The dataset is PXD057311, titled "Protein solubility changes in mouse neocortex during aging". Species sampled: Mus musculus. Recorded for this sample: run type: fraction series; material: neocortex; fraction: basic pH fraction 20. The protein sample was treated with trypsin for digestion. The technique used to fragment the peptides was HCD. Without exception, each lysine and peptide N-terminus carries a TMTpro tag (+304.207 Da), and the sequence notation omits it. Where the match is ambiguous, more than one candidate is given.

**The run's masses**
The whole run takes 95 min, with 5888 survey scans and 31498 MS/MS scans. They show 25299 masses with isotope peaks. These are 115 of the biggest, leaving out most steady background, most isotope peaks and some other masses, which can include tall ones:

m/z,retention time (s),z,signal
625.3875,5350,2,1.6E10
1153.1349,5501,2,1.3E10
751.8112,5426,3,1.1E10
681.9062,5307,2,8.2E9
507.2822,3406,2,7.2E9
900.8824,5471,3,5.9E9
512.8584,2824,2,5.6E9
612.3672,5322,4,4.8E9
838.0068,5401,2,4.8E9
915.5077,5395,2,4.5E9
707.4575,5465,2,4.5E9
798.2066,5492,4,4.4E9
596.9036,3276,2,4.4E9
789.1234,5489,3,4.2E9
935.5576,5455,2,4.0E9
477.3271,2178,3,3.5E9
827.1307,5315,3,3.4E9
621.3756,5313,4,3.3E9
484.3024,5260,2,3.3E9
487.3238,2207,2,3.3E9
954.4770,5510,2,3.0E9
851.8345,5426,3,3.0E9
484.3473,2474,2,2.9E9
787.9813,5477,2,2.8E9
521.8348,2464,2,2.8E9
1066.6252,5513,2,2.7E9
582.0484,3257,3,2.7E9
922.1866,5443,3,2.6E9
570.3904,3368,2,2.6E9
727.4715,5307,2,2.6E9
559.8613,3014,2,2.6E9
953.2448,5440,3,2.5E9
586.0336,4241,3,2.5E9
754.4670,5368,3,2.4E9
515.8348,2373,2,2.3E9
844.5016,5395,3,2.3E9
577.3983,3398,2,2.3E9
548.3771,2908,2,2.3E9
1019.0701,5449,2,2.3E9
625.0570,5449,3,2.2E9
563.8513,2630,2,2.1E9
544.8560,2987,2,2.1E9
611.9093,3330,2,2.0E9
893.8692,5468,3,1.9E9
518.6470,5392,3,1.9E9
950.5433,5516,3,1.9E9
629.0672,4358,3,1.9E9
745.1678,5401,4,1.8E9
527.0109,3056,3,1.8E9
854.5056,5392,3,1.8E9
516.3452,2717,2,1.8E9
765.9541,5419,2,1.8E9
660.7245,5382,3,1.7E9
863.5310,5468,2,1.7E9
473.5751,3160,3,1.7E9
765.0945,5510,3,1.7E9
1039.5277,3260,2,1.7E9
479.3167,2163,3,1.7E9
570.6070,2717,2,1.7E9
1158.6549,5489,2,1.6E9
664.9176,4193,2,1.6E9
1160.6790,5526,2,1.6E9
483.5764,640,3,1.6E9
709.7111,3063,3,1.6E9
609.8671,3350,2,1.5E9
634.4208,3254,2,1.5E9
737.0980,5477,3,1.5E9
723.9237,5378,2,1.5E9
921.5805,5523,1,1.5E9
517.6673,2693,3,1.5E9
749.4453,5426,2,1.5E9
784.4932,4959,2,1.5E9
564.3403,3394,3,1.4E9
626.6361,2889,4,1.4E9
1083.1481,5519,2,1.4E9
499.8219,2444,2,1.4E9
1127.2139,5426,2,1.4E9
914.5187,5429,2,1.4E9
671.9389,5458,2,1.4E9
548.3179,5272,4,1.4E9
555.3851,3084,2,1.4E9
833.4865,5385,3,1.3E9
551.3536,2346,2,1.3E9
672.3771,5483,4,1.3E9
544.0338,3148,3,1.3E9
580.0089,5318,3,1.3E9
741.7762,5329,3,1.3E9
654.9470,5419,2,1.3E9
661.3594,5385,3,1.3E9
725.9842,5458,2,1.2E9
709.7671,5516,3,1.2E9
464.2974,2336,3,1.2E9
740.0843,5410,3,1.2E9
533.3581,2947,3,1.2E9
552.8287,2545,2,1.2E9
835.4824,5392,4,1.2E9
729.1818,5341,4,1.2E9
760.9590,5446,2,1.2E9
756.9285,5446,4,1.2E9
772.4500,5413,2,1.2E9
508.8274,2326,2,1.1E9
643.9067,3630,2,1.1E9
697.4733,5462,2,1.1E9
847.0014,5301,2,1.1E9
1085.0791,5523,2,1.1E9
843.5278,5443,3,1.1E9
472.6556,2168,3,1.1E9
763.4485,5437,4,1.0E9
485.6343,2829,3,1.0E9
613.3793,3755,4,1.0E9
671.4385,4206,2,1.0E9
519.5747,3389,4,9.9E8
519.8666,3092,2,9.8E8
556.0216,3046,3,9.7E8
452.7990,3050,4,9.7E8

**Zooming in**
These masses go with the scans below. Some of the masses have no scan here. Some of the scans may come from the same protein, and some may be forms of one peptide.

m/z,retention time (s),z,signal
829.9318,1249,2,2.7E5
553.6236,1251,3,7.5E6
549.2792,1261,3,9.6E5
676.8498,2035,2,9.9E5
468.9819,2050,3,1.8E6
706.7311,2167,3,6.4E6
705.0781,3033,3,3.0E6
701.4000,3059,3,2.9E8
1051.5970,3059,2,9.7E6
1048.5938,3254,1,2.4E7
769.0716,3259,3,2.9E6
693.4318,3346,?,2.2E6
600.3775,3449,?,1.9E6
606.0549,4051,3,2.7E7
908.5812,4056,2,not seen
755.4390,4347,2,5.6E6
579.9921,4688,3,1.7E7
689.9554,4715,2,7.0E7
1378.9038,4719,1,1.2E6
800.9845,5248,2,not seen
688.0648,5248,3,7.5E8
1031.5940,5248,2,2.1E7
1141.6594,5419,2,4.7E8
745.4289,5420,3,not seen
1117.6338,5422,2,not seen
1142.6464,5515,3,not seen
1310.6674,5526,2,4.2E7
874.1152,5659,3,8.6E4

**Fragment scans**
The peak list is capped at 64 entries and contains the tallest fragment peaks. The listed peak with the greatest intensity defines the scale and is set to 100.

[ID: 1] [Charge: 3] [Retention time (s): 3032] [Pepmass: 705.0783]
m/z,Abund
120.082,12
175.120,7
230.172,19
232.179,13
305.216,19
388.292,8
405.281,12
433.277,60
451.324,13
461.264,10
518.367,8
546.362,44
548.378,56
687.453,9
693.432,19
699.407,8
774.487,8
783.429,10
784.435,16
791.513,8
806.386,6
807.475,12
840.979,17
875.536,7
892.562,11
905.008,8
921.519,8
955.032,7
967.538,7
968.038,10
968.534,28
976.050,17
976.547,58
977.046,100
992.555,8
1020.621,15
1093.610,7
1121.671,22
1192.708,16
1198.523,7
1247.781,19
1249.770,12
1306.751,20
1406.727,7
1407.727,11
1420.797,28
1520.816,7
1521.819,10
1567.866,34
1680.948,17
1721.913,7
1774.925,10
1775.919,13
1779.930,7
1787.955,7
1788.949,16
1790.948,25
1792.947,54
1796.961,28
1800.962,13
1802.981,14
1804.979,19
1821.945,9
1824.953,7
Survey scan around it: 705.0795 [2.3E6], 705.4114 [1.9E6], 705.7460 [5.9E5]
Peptide call: QIFNNATQTSRPK (99%)
Labelled peaks: 120.082: imm. F, 305.216: tag ion, 405.281: a1, 433.277: b1, 451.324: y1, 518.367: a2, 546.362: b2, 548.378: y2, 687.453: y3-NH3, 693.432: b3, 699.407: precursor-NH3(3+), 774.487: y4-NH3, 783.429: b11(2+), 784.435: y11(2+), 791.513: y4, 807.475: b4, 840.979: y12(2+), 875.536: y5-NH3, 892.562: y5, 921.519: b5, 992.555: b6, 1020.621: y6, 1093.610: b7, 1121.671: y7, 1192.708: y8, 1306.751: y9, 1420.797: y10, 1567.866: y11, 1680.948: y12

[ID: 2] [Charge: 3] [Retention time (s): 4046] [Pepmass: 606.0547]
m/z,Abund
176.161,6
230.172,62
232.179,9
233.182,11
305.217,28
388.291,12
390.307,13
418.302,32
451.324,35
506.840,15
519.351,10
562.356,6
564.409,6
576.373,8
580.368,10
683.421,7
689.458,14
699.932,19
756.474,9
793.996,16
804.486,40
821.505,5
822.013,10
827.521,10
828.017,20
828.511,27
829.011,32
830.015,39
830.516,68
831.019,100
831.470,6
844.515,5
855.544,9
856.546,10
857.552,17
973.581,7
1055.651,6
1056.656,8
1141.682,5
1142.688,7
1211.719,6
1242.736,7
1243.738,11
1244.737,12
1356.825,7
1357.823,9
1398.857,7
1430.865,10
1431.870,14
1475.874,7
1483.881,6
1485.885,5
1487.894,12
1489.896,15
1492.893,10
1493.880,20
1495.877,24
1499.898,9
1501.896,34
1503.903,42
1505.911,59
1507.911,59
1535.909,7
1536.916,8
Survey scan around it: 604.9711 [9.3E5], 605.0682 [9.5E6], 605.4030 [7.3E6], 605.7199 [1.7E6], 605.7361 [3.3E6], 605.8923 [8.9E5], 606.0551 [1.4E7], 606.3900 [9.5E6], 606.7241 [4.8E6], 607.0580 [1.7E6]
Peptide call: LTGLDKEK (99%)
Labelled peaks: 305.217: tag ion, 390.307: a1, 418.302: b1, 451.324: y1, 506.840: y3(2+), 519.351: b2, 562.356: y2-H2O, 576.373: b3, 580.368: y2, 683.421: b7(2+), 689.458: b4, 699.932: y7(2+), 804.486: b5, 1398.857: y7

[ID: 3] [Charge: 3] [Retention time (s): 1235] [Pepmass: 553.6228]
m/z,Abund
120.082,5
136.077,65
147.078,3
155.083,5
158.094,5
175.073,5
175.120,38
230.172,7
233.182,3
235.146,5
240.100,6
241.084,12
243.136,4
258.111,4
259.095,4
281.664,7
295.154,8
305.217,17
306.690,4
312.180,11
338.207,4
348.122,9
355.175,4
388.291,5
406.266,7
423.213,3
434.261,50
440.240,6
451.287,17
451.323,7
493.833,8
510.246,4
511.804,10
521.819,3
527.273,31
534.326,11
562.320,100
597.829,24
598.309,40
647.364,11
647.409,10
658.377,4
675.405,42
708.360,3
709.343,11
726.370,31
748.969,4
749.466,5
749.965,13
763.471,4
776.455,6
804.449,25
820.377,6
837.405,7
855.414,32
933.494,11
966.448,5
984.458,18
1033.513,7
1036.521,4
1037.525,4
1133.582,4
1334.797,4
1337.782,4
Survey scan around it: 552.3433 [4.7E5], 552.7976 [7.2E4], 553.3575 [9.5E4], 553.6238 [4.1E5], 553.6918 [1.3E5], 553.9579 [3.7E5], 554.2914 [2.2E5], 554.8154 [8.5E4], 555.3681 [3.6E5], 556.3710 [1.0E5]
Peptide call: EQLEEQASQHR (99%)
Labelled peaks: 158.094: y1-NH3, 175.120: y1, 240.100: EQ-H2O internal, 241.084: EE-H2O internal, 243.136: LE internal, 258.111: EQ internal, 259.095: EE internal, 295.154: y2-NH3, 305.217: tag ion, 312.180: y2, 355.175: y6-NH3(2+), 406.266: a1, 423.213: y3-NH3, 434.261: b1, 440.240: y3, 510.246: y4-NH3, 527.273: y4, 534.326: a2, 562.320: b2, 598.309: y5, 647.409: a3, 658.377: b3-NH3, 675.405: b3, 708.360: y6-H2O, 709.343: y6-NH3, 726.370: y6, 776.455: a4, 804.449: b4, 837.405: y7-H2O, 855.414: y7, 933.494: b5, 966.448: y8-H2O, 984.458: y8

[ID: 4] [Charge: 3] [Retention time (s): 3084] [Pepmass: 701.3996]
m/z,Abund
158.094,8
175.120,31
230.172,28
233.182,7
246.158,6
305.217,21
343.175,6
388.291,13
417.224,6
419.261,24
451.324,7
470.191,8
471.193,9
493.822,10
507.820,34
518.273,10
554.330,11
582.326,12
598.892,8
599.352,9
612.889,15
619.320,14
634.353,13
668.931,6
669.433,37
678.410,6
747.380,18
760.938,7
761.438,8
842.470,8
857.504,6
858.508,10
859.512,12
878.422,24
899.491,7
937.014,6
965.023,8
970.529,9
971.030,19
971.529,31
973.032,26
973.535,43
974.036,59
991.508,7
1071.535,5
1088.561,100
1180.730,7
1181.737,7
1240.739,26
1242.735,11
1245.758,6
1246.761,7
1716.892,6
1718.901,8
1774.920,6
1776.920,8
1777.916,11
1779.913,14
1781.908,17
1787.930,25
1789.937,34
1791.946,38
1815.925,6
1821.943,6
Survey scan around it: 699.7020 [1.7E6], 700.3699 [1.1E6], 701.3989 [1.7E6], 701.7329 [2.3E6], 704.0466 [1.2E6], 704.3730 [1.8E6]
Peptide call: NYKPIMQTTGNAR (99%)
Labelled peaks: 158.094: y1-NH3, 175.120: y1, 246.158: y2, 305.217: tag ion, 343.175: y3-NH3, 417.224: y4, 419.261: b1, 507.820: b3(2+), 518.273: y5, 554.330: a2, 582.326: b2, 612.889: b5(2+), 619.320: y6, 678.410: b6(2+), 747.380: y7, 760.938: y11(2+), 761.438: y11(2+)+i, 842.470: y12(2+), 878.422: y8, 991.508: y9, 1071.535: y10-NH3, 1088.561: y10

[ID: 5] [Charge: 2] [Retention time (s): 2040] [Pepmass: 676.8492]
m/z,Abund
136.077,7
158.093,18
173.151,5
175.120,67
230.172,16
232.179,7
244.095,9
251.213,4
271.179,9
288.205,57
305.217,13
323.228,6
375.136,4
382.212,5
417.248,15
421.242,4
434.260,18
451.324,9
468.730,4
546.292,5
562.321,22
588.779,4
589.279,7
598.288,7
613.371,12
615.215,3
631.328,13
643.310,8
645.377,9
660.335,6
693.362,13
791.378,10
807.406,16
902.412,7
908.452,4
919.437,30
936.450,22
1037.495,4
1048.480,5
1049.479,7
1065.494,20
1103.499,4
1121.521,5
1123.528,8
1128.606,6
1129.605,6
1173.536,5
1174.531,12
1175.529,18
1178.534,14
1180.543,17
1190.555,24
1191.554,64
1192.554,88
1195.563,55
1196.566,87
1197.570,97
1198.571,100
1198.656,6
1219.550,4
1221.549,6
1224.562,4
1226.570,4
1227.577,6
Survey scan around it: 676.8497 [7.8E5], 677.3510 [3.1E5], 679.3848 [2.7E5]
Peptide call: EQMNEELR (99%)
Labelled peaks: 158.093: y1-NH3, 175.120: y1, 271.179: y2-NH3, 288.205: y2, 305.217: tag ion, 375.136: MNE internal, 417.248: y3, 434.260: b1, 546.292: y4, 562.321: b2, 643.310: y5-NH3, 660.335: y5, 693.362: b3, 791.378: y6, 807.406: b4, 902.412: y7-NH3, 908.452: a5, 919.437: y7, 936.450: b5, 1037.495: a6, 1065.494: b6

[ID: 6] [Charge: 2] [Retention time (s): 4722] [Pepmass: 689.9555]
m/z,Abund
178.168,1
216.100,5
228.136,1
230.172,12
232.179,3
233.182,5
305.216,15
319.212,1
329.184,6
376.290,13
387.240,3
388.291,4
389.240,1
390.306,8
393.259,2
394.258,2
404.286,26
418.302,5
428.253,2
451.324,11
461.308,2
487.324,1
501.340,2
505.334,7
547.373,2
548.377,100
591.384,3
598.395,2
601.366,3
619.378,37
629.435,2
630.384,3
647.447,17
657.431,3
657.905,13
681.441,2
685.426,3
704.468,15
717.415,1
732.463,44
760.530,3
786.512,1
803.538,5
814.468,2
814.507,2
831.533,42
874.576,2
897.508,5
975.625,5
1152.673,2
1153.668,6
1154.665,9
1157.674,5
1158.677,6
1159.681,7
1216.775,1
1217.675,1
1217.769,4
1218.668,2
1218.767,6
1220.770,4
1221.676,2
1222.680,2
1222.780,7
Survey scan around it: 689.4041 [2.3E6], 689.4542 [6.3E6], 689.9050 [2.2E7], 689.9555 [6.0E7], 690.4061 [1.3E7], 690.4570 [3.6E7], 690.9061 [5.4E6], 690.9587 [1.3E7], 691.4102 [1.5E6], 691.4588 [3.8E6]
Peptide call: VTNIVPK (99%)
Labelled peaks: 216.100: TN internal, 228.136: NI internal, 305.216: tag ion, 329.184: TNI internal, 376.290: a1, 404.286: b1, 428.253: TNIV internal, 451.324: y1, 487.324: b2-H2O, 505.334: b2, 548.377: y2, 591.384: a3, 601.366: b3-H2O, 619.378: b3, 629.435: y3-H2O, 647.447: y3, 681.441: precursor-NH3(2+), 704.468: a4, 732.463: b4, 760.530: y4, 803.538: a5, 814.507: b5-NH3, 831.533: b5, 874.576: y5, 975.625: y6

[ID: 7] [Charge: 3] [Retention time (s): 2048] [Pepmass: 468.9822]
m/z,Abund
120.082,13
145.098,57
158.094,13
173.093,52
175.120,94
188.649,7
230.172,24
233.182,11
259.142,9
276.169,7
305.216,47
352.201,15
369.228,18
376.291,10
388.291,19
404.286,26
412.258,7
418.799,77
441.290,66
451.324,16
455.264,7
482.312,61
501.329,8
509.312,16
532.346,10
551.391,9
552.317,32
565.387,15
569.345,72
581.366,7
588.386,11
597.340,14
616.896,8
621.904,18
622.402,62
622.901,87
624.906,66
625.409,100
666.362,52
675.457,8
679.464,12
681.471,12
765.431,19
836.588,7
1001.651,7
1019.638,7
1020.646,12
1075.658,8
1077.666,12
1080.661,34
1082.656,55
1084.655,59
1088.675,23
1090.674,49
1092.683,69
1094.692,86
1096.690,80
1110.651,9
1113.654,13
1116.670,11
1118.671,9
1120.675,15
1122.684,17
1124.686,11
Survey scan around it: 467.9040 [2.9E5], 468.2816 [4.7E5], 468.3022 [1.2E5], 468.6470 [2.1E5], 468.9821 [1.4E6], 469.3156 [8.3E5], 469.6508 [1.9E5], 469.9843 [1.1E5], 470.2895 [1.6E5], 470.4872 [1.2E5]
Peptide call: KVSIPPR (50%); else VKSIPPR (10%); else something unlisted (40%)
The peaks leave doubt about the order of one residue pair.
Labelled peaks, taking the likeliest candidate: 158.094: y1-NH3, 175.120: y1, 276.169: y5-H2O(2+), 305.216: tag ion, 352.201: y3-NH3, 369.228: y3, 418.799: b2(2+), 482.312: y4, 552.317: y5-NH3, 569.345: y5, 836.588: b2

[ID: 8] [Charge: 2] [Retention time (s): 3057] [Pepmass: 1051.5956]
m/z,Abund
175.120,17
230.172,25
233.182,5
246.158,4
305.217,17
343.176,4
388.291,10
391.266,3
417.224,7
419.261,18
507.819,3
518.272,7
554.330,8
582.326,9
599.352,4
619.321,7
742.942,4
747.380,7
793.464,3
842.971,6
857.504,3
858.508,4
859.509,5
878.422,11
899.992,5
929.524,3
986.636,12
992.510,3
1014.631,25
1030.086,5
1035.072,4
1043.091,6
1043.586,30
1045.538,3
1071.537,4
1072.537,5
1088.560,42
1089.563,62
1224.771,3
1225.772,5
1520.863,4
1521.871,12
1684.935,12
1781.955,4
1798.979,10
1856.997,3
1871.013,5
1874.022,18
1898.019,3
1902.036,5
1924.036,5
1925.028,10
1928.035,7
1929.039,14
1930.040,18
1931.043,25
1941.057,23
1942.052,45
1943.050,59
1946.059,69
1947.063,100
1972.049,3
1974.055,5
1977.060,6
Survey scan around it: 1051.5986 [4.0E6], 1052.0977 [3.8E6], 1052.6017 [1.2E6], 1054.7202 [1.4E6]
The same neutral mass as scan 4, at another charge and at about the same time. The peaks in common include that scan's y1, y2, y4, y5, y6, y7, y8 and y10.
Peptide call: NYKPIMQTTGNAR (99%)
Labelled peaks: 175.120: y1, 246.158: y2, 305.217: tag ion, 343.176: y3-NH3, 391.266: a1, 417.224: y4, 419.261: b1, 518.272: y5, 554.330: a2, 582.326: b2, 619.321: y6, 747.380: y7, 878.422: y8, 986.636: a3, 1014.631: b3, 1043.091: precursor-NH3(2+), 1071.537: y10-NH3, 1072.537: y10-NH3+i, 1088.560: y10, 1224.771: b5, 1225.772: b5+i, 1520.863: y11

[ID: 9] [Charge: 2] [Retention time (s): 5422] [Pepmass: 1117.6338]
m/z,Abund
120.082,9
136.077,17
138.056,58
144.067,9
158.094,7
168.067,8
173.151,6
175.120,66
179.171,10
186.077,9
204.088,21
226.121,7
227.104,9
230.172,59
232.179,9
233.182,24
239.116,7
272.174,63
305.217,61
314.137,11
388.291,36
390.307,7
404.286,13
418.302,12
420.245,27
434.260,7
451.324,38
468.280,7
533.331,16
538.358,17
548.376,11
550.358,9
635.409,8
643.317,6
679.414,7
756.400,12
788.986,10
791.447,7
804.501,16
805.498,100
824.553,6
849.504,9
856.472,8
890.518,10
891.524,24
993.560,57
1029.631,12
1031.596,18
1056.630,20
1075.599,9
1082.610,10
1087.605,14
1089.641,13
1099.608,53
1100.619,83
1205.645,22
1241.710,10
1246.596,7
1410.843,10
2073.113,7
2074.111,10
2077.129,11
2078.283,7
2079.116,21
Peptide call: YEKPDGSPVFIAFR (90%)
Labelled peaks: 120.082: imm. F, 136.077: imm. Y, 158.094: y1-NH3, 175.120: y1, 305.217: tag ion, 468.280: b1, 791.447: b9(2+), 849.504: y7, 856.472: b10-NH3(2+), 993.560: y9, 1029.631: b3, 1205.645: y11, 1241.710: b5

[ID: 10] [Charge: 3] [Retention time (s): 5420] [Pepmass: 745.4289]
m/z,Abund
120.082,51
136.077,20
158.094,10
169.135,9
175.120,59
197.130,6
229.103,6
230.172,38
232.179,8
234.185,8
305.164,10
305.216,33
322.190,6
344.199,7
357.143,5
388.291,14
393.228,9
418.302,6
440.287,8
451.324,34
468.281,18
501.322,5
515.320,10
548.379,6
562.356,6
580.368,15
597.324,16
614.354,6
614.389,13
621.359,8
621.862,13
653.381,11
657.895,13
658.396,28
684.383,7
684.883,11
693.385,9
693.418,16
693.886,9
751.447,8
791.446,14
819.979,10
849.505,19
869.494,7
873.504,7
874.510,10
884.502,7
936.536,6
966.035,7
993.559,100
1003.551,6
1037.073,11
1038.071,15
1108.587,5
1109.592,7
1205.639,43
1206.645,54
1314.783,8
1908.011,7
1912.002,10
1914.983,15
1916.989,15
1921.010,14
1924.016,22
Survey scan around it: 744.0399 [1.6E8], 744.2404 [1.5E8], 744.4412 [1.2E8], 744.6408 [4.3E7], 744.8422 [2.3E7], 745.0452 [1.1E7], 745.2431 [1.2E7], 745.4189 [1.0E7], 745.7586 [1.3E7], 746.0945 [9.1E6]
Same neutral mass as scan 9, in a different charge state and at about the same time. Recurring here: scan 9's b1, b9(2+), y1, y7, y9 and y11.
Peptide call: YEKPDGSPVFIAFR (99%)
Labelled peaks: 120.082: imm. F, 136.077: imm. Y, 158.094: y1-NH3, 169.135: PV-CO internal, 175.120: y1, 197.130: PV internal, 305.164: y2-NH3, 305.216: tag ion, 322.190: y2, 344.199: PVF internal, 357.143: PDGS internal, 393.228: y3, 440.287: a1, 468.281: b1, 515.320: b3(2+), 562.356: EK internal, 597.324: b2, 621.359: b5(2+), 653.381: y5, 684.383: b7-H2O(2+), 684.883: b7-H2O(2+)+i, 693.385: b7(2+), 693.886: b7(2+)+i, 791.446: b9(2+), 849.505: y7, 936.536: y8, 993.559: y9, 1108.587: y10, 1109.592: y10+i, 1205.639: y11, 1206.645: y11+i

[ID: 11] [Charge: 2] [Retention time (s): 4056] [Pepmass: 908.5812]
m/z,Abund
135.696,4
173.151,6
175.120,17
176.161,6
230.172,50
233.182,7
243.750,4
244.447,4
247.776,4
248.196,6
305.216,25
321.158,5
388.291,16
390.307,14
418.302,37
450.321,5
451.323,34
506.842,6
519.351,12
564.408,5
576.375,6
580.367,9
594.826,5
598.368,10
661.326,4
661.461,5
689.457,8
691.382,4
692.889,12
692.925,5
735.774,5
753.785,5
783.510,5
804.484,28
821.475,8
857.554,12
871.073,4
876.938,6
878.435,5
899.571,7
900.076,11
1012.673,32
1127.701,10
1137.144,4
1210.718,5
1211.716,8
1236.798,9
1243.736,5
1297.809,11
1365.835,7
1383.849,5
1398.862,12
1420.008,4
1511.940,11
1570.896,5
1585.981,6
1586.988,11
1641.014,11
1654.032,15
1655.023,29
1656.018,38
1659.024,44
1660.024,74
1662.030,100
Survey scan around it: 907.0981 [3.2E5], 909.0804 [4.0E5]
Same neutral mass as scan 2, in a different charge state and at about the same time. Recurring here: that scan's b1, b2, b3, b4, b5, y1, y2 and y7.
Peptide call: LTGLDKEK (99%)
Labelled peaks: 305.216: tag ion, 390.307: a1, 418.302: b1, 451.323: y1, 519.351: b2, 576.375: b3, 580.367: y2, 661.461: a4, 689.457: b4, 804.484: b5, 899.571: precursor-H2O(2+), 900.076: precursor-H2O(2+)+i, 1012.673: y3, 1127.701: y4, 1236.798: b6, 1297.809: y6, 1365.835: b7, 1398.862: y7

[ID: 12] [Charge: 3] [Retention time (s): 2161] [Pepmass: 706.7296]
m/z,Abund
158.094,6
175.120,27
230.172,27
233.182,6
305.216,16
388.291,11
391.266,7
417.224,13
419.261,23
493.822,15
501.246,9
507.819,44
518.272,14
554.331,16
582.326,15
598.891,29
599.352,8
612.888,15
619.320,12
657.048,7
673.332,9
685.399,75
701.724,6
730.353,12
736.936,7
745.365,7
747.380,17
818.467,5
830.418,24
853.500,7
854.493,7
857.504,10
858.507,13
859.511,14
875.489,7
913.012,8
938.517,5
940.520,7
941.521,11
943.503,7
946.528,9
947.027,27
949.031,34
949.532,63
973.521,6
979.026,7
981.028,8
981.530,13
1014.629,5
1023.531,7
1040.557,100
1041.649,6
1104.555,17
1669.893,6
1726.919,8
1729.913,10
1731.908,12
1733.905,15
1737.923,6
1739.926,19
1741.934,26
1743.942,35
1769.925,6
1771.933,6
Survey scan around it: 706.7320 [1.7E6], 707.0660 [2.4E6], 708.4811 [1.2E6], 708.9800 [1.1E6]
Against scan 4, this peptide measures about 15.99 Da heavier. Shared peaks include scan 4's b2, b3(2+), b5(2+), y1, y4, y5, y6 and y7. Moved by the same mass: scan 4's y10 to 1104.555.
Peptide call: NYKPIM[+15.9949]QTTGNAR (99%)
Labelled peaks: 158.094: y1-NH3, 175.120: y1, 305.216: tag ion, 391.266: a1, 417.224: y4, 419.261: b1, 501.246: y5-NH3, 507.819: b3(2+), 518.272: y5, 554.331: a2, 582.326: b2, 612.888: b5(2+), 619.320: y6, 685.399: precursor-CH4SO(3+), 730.353: y7-NH3, 747.380: y7, 830.418: y8-CH4SO, 943.503: y9-CH4SO, 1014.629: b3, 1040.557: y10-CH4SO, 1104.555: y10

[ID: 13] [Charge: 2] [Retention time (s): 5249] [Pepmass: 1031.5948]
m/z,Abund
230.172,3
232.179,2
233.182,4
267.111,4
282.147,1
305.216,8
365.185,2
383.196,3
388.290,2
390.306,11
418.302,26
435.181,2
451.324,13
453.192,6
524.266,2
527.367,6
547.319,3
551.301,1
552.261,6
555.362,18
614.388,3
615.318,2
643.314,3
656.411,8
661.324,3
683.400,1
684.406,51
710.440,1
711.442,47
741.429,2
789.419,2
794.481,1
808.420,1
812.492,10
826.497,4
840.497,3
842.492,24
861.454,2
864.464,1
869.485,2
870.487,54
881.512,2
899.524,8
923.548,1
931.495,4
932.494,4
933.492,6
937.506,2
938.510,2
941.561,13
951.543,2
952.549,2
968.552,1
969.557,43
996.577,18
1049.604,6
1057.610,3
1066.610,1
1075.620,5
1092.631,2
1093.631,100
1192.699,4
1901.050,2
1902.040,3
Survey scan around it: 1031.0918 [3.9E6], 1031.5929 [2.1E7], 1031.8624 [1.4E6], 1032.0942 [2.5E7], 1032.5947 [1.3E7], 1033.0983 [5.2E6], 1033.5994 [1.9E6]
Peptide call: IHEWVPPSTPYK (99%)
Labelled peaks: 267.111: HE internal, 282.147: PPS internal, 305.216: tag ion, 383.196: PPST internal, 390.306: a1, 418.302: b1, 435.181: HEW-H2O internal, 451.324: y1, 453.192: HEW internal, 527.367: a2, 547.319: y7(2+), 552.261: HEWV internal, 555.362: b2, 614.388: y2, 643.314: PPSTPY internal, 656.411: a3, 684.406: b3, 711.442: y3, 794.481: y4-H2O, 812.492: y4, 842.492: a4, 870.487: b4, 881.512: y5-H2O, 899.524: y5, 941.561: a5, 951.543: b5-H2O, 969.557: b5, 996.577: y6, 1066.610: b6, 1075.620: y7-H2O, 1093.631: y7, 1192.699: y8

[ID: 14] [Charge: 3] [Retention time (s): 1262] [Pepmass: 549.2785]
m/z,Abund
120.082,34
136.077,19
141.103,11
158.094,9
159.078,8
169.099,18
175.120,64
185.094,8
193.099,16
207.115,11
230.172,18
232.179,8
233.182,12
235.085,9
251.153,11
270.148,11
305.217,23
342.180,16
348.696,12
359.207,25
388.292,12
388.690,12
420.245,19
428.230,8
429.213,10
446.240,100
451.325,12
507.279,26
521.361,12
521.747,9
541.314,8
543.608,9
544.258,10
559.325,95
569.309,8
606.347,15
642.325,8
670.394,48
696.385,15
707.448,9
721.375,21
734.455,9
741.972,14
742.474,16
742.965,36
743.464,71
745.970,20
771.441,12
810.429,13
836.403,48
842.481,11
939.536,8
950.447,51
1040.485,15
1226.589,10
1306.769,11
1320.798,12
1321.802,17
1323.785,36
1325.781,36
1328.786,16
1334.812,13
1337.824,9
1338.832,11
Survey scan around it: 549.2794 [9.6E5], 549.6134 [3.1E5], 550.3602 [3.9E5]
Peptide call: DSVDDNHLSPSR (99%)
Labelled peaks: 158.094: y1-NH3, 175.120: y1, 185.094: SP internal, 251.153: HL internal, 305.217: tag ion, 342.180: y3-NH3, 348.696: y6(2+), 359.207: y3, 420.245: b1, 428.230: y4-H2O, 429.213: y4-NH3, 446.240: y4, 507.279: b2, 541.314: y5-H2O, 543.608: precursor-NH3(3+), 544.258: b7(2+), 559.325: y5, 606.347: b3, 696.385: y6, 721.375: b4, 810.429: y7, 836.403: b5, 950.447: b6, 1040.485: y9, 1226.589: y11

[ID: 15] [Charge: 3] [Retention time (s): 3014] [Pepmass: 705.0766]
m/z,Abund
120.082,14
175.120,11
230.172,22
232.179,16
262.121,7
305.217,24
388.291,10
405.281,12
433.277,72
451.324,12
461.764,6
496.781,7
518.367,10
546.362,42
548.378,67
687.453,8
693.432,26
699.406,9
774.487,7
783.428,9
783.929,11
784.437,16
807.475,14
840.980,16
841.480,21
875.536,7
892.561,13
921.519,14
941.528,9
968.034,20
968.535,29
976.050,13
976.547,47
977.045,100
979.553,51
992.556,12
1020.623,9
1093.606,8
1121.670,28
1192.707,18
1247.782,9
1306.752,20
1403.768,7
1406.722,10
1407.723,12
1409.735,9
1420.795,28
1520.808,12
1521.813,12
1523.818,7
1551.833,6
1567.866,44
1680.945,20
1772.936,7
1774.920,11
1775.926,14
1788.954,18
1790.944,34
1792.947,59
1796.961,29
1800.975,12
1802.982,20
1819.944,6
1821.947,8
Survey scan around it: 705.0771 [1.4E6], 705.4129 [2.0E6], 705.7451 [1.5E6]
The same precursor as scan 1 and at about the same time. The peaks in common include scan 1's y7, y8, y9, y10, y11, y11(2+), y12 and y12(2+).
Peptide call: QIFNNATQTSRPK (99%)
Labelled peaks: 120.082: imm. F, 262.121: FN internal, 305.217: tag ion, 405.281: a1, 433.277: b1, 451.324: y1, 518.367: a2, 546.362: b2, 548.378: y2, 687.453: y3-NH3, 693.432: b3, 699.406: precursor-NH3(3+), 774.487: y4-NH3, 783.428: b11(2+), 783.929: b11(2+)+i, 784.437: y11(2+), 807.475: b4, 840.980: y12(2+), 841.480: y12(2+)+i, 875.536: y5-NH3, 892.561: y5, 921.519: b5, 992.556: b6, 1020.623: y6, 1093.606: b7, 1121.670: y7, 1192.707: y8, 1306.752: y9, 1403.768: y10-NH3, 1409.735: b10, 1420.795: y10, 1567.866: y11, 1680.945: y12

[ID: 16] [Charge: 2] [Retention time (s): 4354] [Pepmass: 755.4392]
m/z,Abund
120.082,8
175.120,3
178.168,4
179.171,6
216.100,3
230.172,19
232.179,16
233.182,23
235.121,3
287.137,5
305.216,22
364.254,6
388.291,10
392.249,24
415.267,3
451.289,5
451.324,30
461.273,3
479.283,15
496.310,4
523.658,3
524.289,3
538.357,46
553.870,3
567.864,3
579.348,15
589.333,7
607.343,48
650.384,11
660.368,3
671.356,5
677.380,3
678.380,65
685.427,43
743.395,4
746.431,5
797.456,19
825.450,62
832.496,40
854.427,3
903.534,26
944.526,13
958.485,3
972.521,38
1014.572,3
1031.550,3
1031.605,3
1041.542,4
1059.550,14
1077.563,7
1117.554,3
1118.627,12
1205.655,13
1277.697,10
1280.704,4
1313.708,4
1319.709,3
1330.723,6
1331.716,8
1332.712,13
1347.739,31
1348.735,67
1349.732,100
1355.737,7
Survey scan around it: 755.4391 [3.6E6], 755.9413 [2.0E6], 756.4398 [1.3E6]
Peptide call: SSQAFFSK (99%)
Labelled peaks: 120.082: imm. F, 216.100: SQ internal, 287.137: SQA internal, 305.216: tag ion, 364.254: a1, 392.249: b1, 451.289: a2, 451.324: y1, 461.273: b2-H2O, 479.283: b2, 538.357: y2, 579.348: a3, 589.333: b3-H2O, 607.343: b3, 650.384: a4, 660.368: b4-H2O, 678.380: b4, 685.427: y3, 746.431: precursor-H2O(2+), 797.456: a5, 825.450: b5, 832.496: y4, 903.534: y5, 944.526: a6, 972.521: b6, 1014.572: y6-NH3, 1041.542: b7-H2O, 1059.550: b7, 1118.627: y7

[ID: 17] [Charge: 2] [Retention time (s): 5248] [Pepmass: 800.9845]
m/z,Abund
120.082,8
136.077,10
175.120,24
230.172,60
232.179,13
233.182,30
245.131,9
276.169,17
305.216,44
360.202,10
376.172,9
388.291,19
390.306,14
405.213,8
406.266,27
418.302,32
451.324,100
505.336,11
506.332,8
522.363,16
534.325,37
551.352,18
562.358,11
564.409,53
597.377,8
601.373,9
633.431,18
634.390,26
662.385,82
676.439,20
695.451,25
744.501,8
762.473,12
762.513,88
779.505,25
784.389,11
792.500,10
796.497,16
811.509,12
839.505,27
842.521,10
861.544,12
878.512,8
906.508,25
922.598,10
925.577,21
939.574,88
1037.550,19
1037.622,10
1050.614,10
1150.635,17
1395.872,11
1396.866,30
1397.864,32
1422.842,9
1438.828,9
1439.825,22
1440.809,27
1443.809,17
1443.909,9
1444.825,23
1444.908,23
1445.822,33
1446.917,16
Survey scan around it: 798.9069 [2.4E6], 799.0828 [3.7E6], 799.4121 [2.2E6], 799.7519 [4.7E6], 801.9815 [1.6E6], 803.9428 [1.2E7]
Peptide call: TQQPFMLK (90%)
Labelled peaks: 120.082: imm. F, 305.216: tag ion, 376.172: PFM internal, 406.266: b1, 451.324: y1, 506.332: a2, 534.325: b2, 564.409: y2, 634.390: a3, 662.385: b3, 695.451: y3, 842.521: y4, 878.512: a5, 906.508: b5, 939.574: y5, 1037.550: b6, 1050.614: y6-NH3, 1150.635: b7

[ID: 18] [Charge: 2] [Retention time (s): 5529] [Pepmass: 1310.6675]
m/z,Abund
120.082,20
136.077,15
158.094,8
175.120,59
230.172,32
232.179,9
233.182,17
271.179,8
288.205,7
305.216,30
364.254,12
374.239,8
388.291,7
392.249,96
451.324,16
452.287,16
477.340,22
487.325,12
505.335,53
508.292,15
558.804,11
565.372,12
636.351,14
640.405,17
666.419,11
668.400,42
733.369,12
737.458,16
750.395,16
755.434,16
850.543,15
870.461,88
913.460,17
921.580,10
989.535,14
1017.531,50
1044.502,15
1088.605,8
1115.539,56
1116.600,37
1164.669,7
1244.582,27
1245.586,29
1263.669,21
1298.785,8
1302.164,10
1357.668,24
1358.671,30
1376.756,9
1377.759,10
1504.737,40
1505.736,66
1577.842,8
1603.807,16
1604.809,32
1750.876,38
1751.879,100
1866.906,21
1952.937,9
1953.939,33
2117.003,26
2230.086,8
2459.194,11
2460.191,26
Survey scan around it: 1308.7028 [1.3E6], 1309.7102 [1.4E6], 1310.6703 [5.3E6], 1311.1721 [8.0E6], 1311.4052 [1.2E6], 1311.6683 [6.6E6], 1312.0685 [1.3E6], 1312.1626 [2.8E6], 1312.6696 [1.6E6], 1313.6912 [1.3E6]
Peptide call: SIYSDFVFLEAMYNQGYIR (99%)
Labelled peaks: 120.082: imm. F, 136.077: imm. Y, 158.094: y1-NH3, 175.120: y1, 271.179: y2-NH3, 288.205: y2, 305.216: tag ion, 364.254: a1, 392.249: b1, 477.340: a2, 487.325: b2-H2O, 505.335: b2, 508.292: y4, 636.351: y5, 640.405: a3, 668.400: b3, 733.369: y6-NH3, 750.395: y6, 755.434: b4, 870.461: b5, 913.460: y7, 989.535: a6, 1017.531: b6, 1044.502: y8, 1088.605: a7, 1115.539: y9, 1116.600: b7, 1244.582: y10, 1245.586: y10+i, 1263.669: b8, 1302.164: precursor-NH3(2+), 1357.668: y11, 1358.671: y11+i, 1376.756: b9, 1377.759: b9+i, 1504.737: y12, 1505.736: y12+i, 1603.807: y13, 1750.876: y14, 1952.937: y16

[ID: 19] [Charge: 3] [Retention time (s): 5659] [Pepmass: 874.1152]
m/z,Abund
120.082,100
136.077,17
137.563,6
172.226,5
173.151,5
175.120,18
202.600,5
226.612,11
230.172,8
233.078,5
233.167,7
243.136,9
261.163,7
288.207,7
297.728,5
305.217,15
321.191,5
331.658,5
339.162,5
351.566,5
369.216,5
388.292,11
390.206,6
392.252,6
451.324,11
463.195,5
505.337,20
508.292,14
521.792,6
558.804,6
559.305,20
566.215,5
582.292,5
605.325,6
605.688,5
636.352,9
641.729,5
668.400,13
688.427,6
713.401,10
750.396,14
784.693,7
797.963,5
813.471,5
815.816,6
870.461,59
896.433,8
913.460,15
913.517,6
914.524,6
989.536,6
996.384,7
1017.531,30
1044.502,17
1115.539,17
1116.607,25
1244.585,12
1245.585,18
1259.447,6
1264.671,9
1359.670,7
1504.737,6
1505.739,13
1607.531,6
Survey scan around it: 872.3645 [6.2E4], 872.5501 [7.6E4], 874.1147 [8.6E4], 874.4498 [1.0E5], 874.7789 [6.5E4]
The same neutral mass as scan 18, in a different charge state, but 2 min later. Shared peaks include that scan's y4, y5, y6, y7, y8, y9, y10 and y12.
Peptide call: SIYSDFVFLEAMYNQGYIR (99%)
Labelled peaks: 120.082: imm. F, 136.077: imm. Y, 175.120: y1, 233.167: FL-CO internal, 243.136: LE internal, 261.163: FL internal, 288.207: y2, 305.217: tag ion, 390.206: FLE internal, 392.252: b1, 463.195: YNQG internal, 505.337: b2, 508.292: y4, 636.352: y5, 668.400: b3, 750.396: y6, 870.461: b5, 896.433: y7-NH3, 913.460: y7, 989.536: a6, 1017.531: b6, 1044.502: y8, 1115.539: y9, 1116.607: b7, 1244.585: y10, 1245.585: y10+i, 1504.737: y12

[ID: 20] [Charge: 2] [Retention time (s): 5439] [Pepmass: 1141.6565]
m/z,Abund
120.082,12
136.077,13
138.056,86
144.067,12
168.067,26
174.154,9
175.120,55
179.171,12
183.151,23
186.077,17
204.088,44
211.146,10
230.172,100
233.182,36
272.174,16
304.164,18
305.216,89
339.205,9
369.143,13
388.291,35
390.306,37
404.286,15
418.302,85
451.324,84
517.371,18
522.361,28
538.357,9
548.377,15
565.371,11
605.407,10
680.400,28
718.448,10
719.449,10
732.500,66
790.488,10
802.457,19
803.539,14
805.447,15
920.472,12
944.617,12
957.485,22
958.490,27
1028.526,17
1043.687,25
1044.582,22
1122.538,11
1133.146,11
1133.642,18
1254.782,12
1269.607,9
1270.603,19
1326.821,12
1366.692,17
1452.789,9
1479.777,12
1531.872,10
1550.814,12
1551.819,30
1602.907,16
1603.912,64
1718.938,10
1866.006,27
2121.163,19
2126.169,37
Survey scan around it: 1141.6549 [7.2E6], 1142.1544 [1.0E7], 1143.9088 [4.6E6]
Peptide call: IFDAAKAPIQWEER (99%)
Labelled peaks: 120.082: imm. F, 175.120: y1, 304.164: y2, 305.216: tag ion, 339.205: PIQ internal, 390.306: a1, 418.302: b1, 565.371: b2, 680.400: b3, 957.485: y7, 1028.526: y8, 1133.146: precursor-NH3(2+), 1133.642: precursor-NH3(2+)+i, 1254.782: b6, 1531.872: y10, 1602.907: y11

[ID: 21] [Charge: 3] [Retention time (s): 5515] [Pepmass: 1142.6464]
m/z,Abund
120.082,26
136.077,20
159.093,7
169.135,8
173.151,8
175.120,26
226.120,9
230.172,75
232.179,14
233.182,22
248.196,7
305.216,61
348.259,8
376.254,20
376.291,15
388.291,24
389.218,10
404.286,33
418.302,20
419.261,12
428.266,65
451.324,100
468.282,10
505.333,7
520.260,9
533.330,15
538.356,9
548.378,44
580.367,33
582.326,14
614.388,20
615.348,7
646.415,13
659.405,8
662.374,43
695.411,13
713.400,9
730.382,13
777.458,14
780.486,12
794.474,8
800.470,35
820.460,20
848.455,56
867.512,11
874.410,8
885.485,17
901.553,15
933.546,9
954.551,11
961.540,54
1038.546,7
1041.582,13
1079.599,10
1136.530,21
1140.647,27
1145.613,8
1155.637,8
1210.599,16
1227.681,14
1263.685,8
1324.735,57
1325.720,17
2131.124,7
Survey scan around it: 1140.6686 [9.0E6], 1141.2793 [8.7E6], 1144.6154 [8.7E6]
Peptide call: NYIVEDGDIIFFKFNTPQQPK (99%)
Labelled peaks: 120.082: imm. F, 136.077: imm. Y, 305.216: tag ion, 419.261: b1, 451.324: y1, 548.378: y2, 582.326: b2, 659.405: y3-NH3, 695.411: b3, 777.458: b4-NH3, 794.474: b4, 901.553: y5, 1038.546: b6, 1155.637: b14(2+), 1210.599: b8

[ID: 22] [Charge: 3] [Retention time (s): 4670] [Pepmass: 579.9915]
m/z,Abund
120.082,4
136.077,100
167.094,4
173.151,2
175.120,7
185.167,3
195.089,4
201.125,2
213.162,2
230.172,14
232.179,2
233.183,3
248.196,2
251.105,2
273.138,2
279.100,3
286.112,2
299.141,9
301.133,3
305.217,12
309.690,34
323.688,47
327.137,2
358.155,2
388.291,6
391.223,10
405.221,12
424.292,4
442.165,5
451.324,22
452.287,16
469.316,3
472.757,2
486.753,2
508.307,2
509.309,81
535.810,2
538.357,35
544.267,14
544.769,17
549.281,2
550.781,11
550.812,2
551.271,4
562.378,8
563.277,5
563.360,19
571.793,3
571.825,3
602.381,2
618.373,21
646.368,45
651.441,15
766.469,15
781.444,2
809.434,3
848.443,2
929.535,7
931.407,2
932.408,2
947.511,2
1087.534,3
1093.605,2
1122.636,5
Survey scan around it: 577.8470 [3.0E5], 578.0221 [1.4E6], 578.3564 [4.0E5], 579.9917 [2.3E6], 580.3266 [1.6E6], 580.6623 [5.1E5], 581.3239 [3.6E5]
Peptide call: FGHYYDLSK (99%)
Labelled peaks: 120.082: imm. F, 136.077: imm. Y, 167.094: GH-CO internal, 195.089: GH internal, 201.125: LS internal, 251.105: YD-CO internal, 273.138: HY-CO internal, 279.100: YD internal, 299.141: YY-CO internal, 301.133: HY internal, 305.217: tag ion, 323.688: b3(2+), 327.137: YY internal, 358.155: GHY internal, 405.221: b4(2+), 424.292: a1, 442.165: YYD internal, 451.324: y1, 452.287: b1, 486.753: b5(2+), 509.309: b2, 538.357: y2, 544.267: b6(2+), 544.769: b6(2+)+i, 618.373: a3, 646.368: b3, 651.441: y3, 766.469: y4, 781.444: a4, 809.434: b4, 929.535: y5, 1087.534: b6

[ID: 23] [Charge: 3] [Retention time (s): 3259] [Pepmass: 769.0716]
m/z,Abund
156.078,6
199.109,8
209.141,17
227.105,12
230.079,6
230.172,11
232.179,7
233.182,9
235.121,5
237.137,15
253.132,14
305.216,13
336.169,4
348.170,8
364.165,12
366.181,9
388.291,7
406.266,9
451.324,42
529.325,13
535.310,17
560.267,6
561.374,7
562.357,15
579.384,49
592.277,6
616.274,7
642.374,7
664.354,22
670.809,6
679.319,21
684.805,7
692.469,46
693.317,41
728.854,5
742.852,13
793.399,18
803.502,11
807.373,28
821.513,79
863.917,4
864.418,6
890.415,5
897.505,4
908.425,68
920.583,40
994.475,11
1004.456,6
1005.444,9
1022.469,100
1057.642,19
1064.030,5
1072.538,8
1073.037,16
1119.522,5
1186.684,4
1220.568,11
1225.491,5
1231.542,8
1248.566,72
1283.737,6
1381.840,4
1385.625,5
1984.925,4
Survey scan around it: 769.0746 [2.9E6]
Peptide call: TEEEDNPEHVEIQK (99%)
Labelled peaks: 199.109: PE-CO internal, 209.141: HV-CO internal, 227.105: PE internal, 230.079: DN internal, 237.137: HV internal, 305.216: tag ion, 348.170: EHV-H2O internal, 364.165: PEH internal, 366.181: EHV internal, 406.266: b1, 451.324: y1, 529.325: y6(2+), 535.310: b2, 561.374: y2-H2O, 562.357: y2-NH3, 579.384: y2, 592.277: PEHVE internal, 642.374: y8(2+), 664.354: b3, 684.805: b9-NH3(2+), 692.469: y3, 693.317: b9(2+), 742.852: b10(2+), 793.399: b4, 803.502: y4-H2O, 807.373: b11(2+), 821.513: y4, 863.917: b12(2+), 864.418: b12(2+)+i, 890.415: b5-H2O, 908.425: b5, 920.583: y5, 994.475: a6, 1004.456: b6-H2O, 1005.444: b6-NH3, 1022.469: b6, 1057.642: y6, 1119.522: b7, 1186.684: y7, 1220.568: a8, 1231.542: b8-NH3, 1248.566: b8, 1283.737: y8, 1385.625: b9

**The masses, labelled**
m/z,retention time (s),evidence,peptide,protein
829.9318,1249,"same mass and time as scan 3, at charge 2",EQLEEQASQHR,Clip2
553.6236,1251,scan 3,EQLEEQASQHR,Clip2
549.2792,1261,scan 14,DSVDDNHLSPSR,Kcnb2
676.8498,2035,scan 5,EQMNEELR,Kcnb2
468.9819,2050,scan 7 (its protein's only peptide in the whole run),KVSIPPR (uncertain),"Or51ai2, if the peptide is right (rests on one peptide)"
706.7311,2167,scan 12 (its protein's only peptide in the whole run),NYKPIM[+15.9949]QTTGNAR,Nceh1 (rests on one peptide)
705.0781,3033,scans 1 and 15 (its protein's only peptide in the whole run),QIFNNATQTSRPK,Nwd2 (rests on one peptide)
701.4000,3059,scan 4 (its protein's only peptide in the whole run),NYKPIMQTTGNAR,Nceh1 (rests on one peptide)
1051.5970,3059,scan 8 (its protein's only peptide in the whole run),NYKPIMQTTGNAR,Nceh1 (rests on one peptide)
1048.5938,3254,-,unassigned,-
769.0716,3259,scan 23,TEEEDNPEHVEIQK,Mphosph10
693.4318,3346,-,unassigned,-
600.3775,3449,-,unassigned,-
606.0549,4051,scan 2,LTGLDKEK,Clip2
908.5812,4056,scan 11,LTGLDKEK,Clip2
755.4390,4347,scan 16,SSQAFFSK,Mphosph10
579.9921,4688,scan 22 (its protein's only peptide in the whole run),FGHYYDLSK,Elp4 (rests on one peptide)
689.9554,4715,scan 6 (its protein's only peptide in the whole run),VTNIVPK,Stt3b (rests on one peptide)
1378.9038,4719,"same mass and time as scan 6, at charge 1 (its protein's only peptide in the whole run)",VTNIVPK,Stt3b (rests on one peptide)
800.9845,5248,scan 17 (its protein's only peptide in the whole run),TQQPFMLK,Tbce (rests on one peptide)
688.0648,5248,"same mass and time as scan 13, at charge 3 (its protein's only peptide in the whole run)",IHEWVPPSTPYK,Ndufa12 (rests on one peptide)
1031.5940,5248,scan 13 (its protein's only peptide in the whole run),IHEWVPPSTPYK,Ndufa12 (rests on one peptide)
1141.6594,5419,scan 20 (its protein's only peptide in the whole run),IFDAAKAPIQWEER,Idh3a (rests on one peptide)
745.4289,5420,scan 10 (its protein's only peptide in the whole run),YEKPDGSPVFIAFR,Alcam (rests on one peptide)
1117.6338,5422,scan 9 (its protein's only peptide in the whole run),YEKPDGSPVFIAFR,Alcam (rests on one peptide)
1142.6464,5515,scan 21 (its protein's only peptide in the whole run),NYIVEDGDIIFFKFNTPQQPK,Ola1 (rests on one peptide)
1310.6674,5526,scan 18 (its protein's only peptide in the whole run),SIYSDFVFLEAMYNQGYIR,Ndufa10 (rests on one peptide)
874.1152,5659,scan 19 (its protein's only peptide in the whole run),SIYSDFVFLEAMYNQGYIR,Ndufa10 (rests on one peptide)

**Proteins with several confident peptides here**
- Scans 2, 3 and 11: 2 peptides of CAP-Gly domain-containing linker protein 2 (Clip2, Q9Z0H8). These scans cover residues 706-716 and 958-965 of its 1047 residues.
- Scans 5 and 14: 2 peptides of Potassium voltage-gated channel subfamily B member 2 (Kcnb2, A6H8H5). These scans cover residues 146-153 and 480-491 of its 907 residues.
- Scans 16 and 23: 2 peptides of U3 small nucleolar ribonucleoprotein protein MPP10 (Mphosph10, Q810V0). These scans cover residues 486-499 and 642-649 of its 681 residues.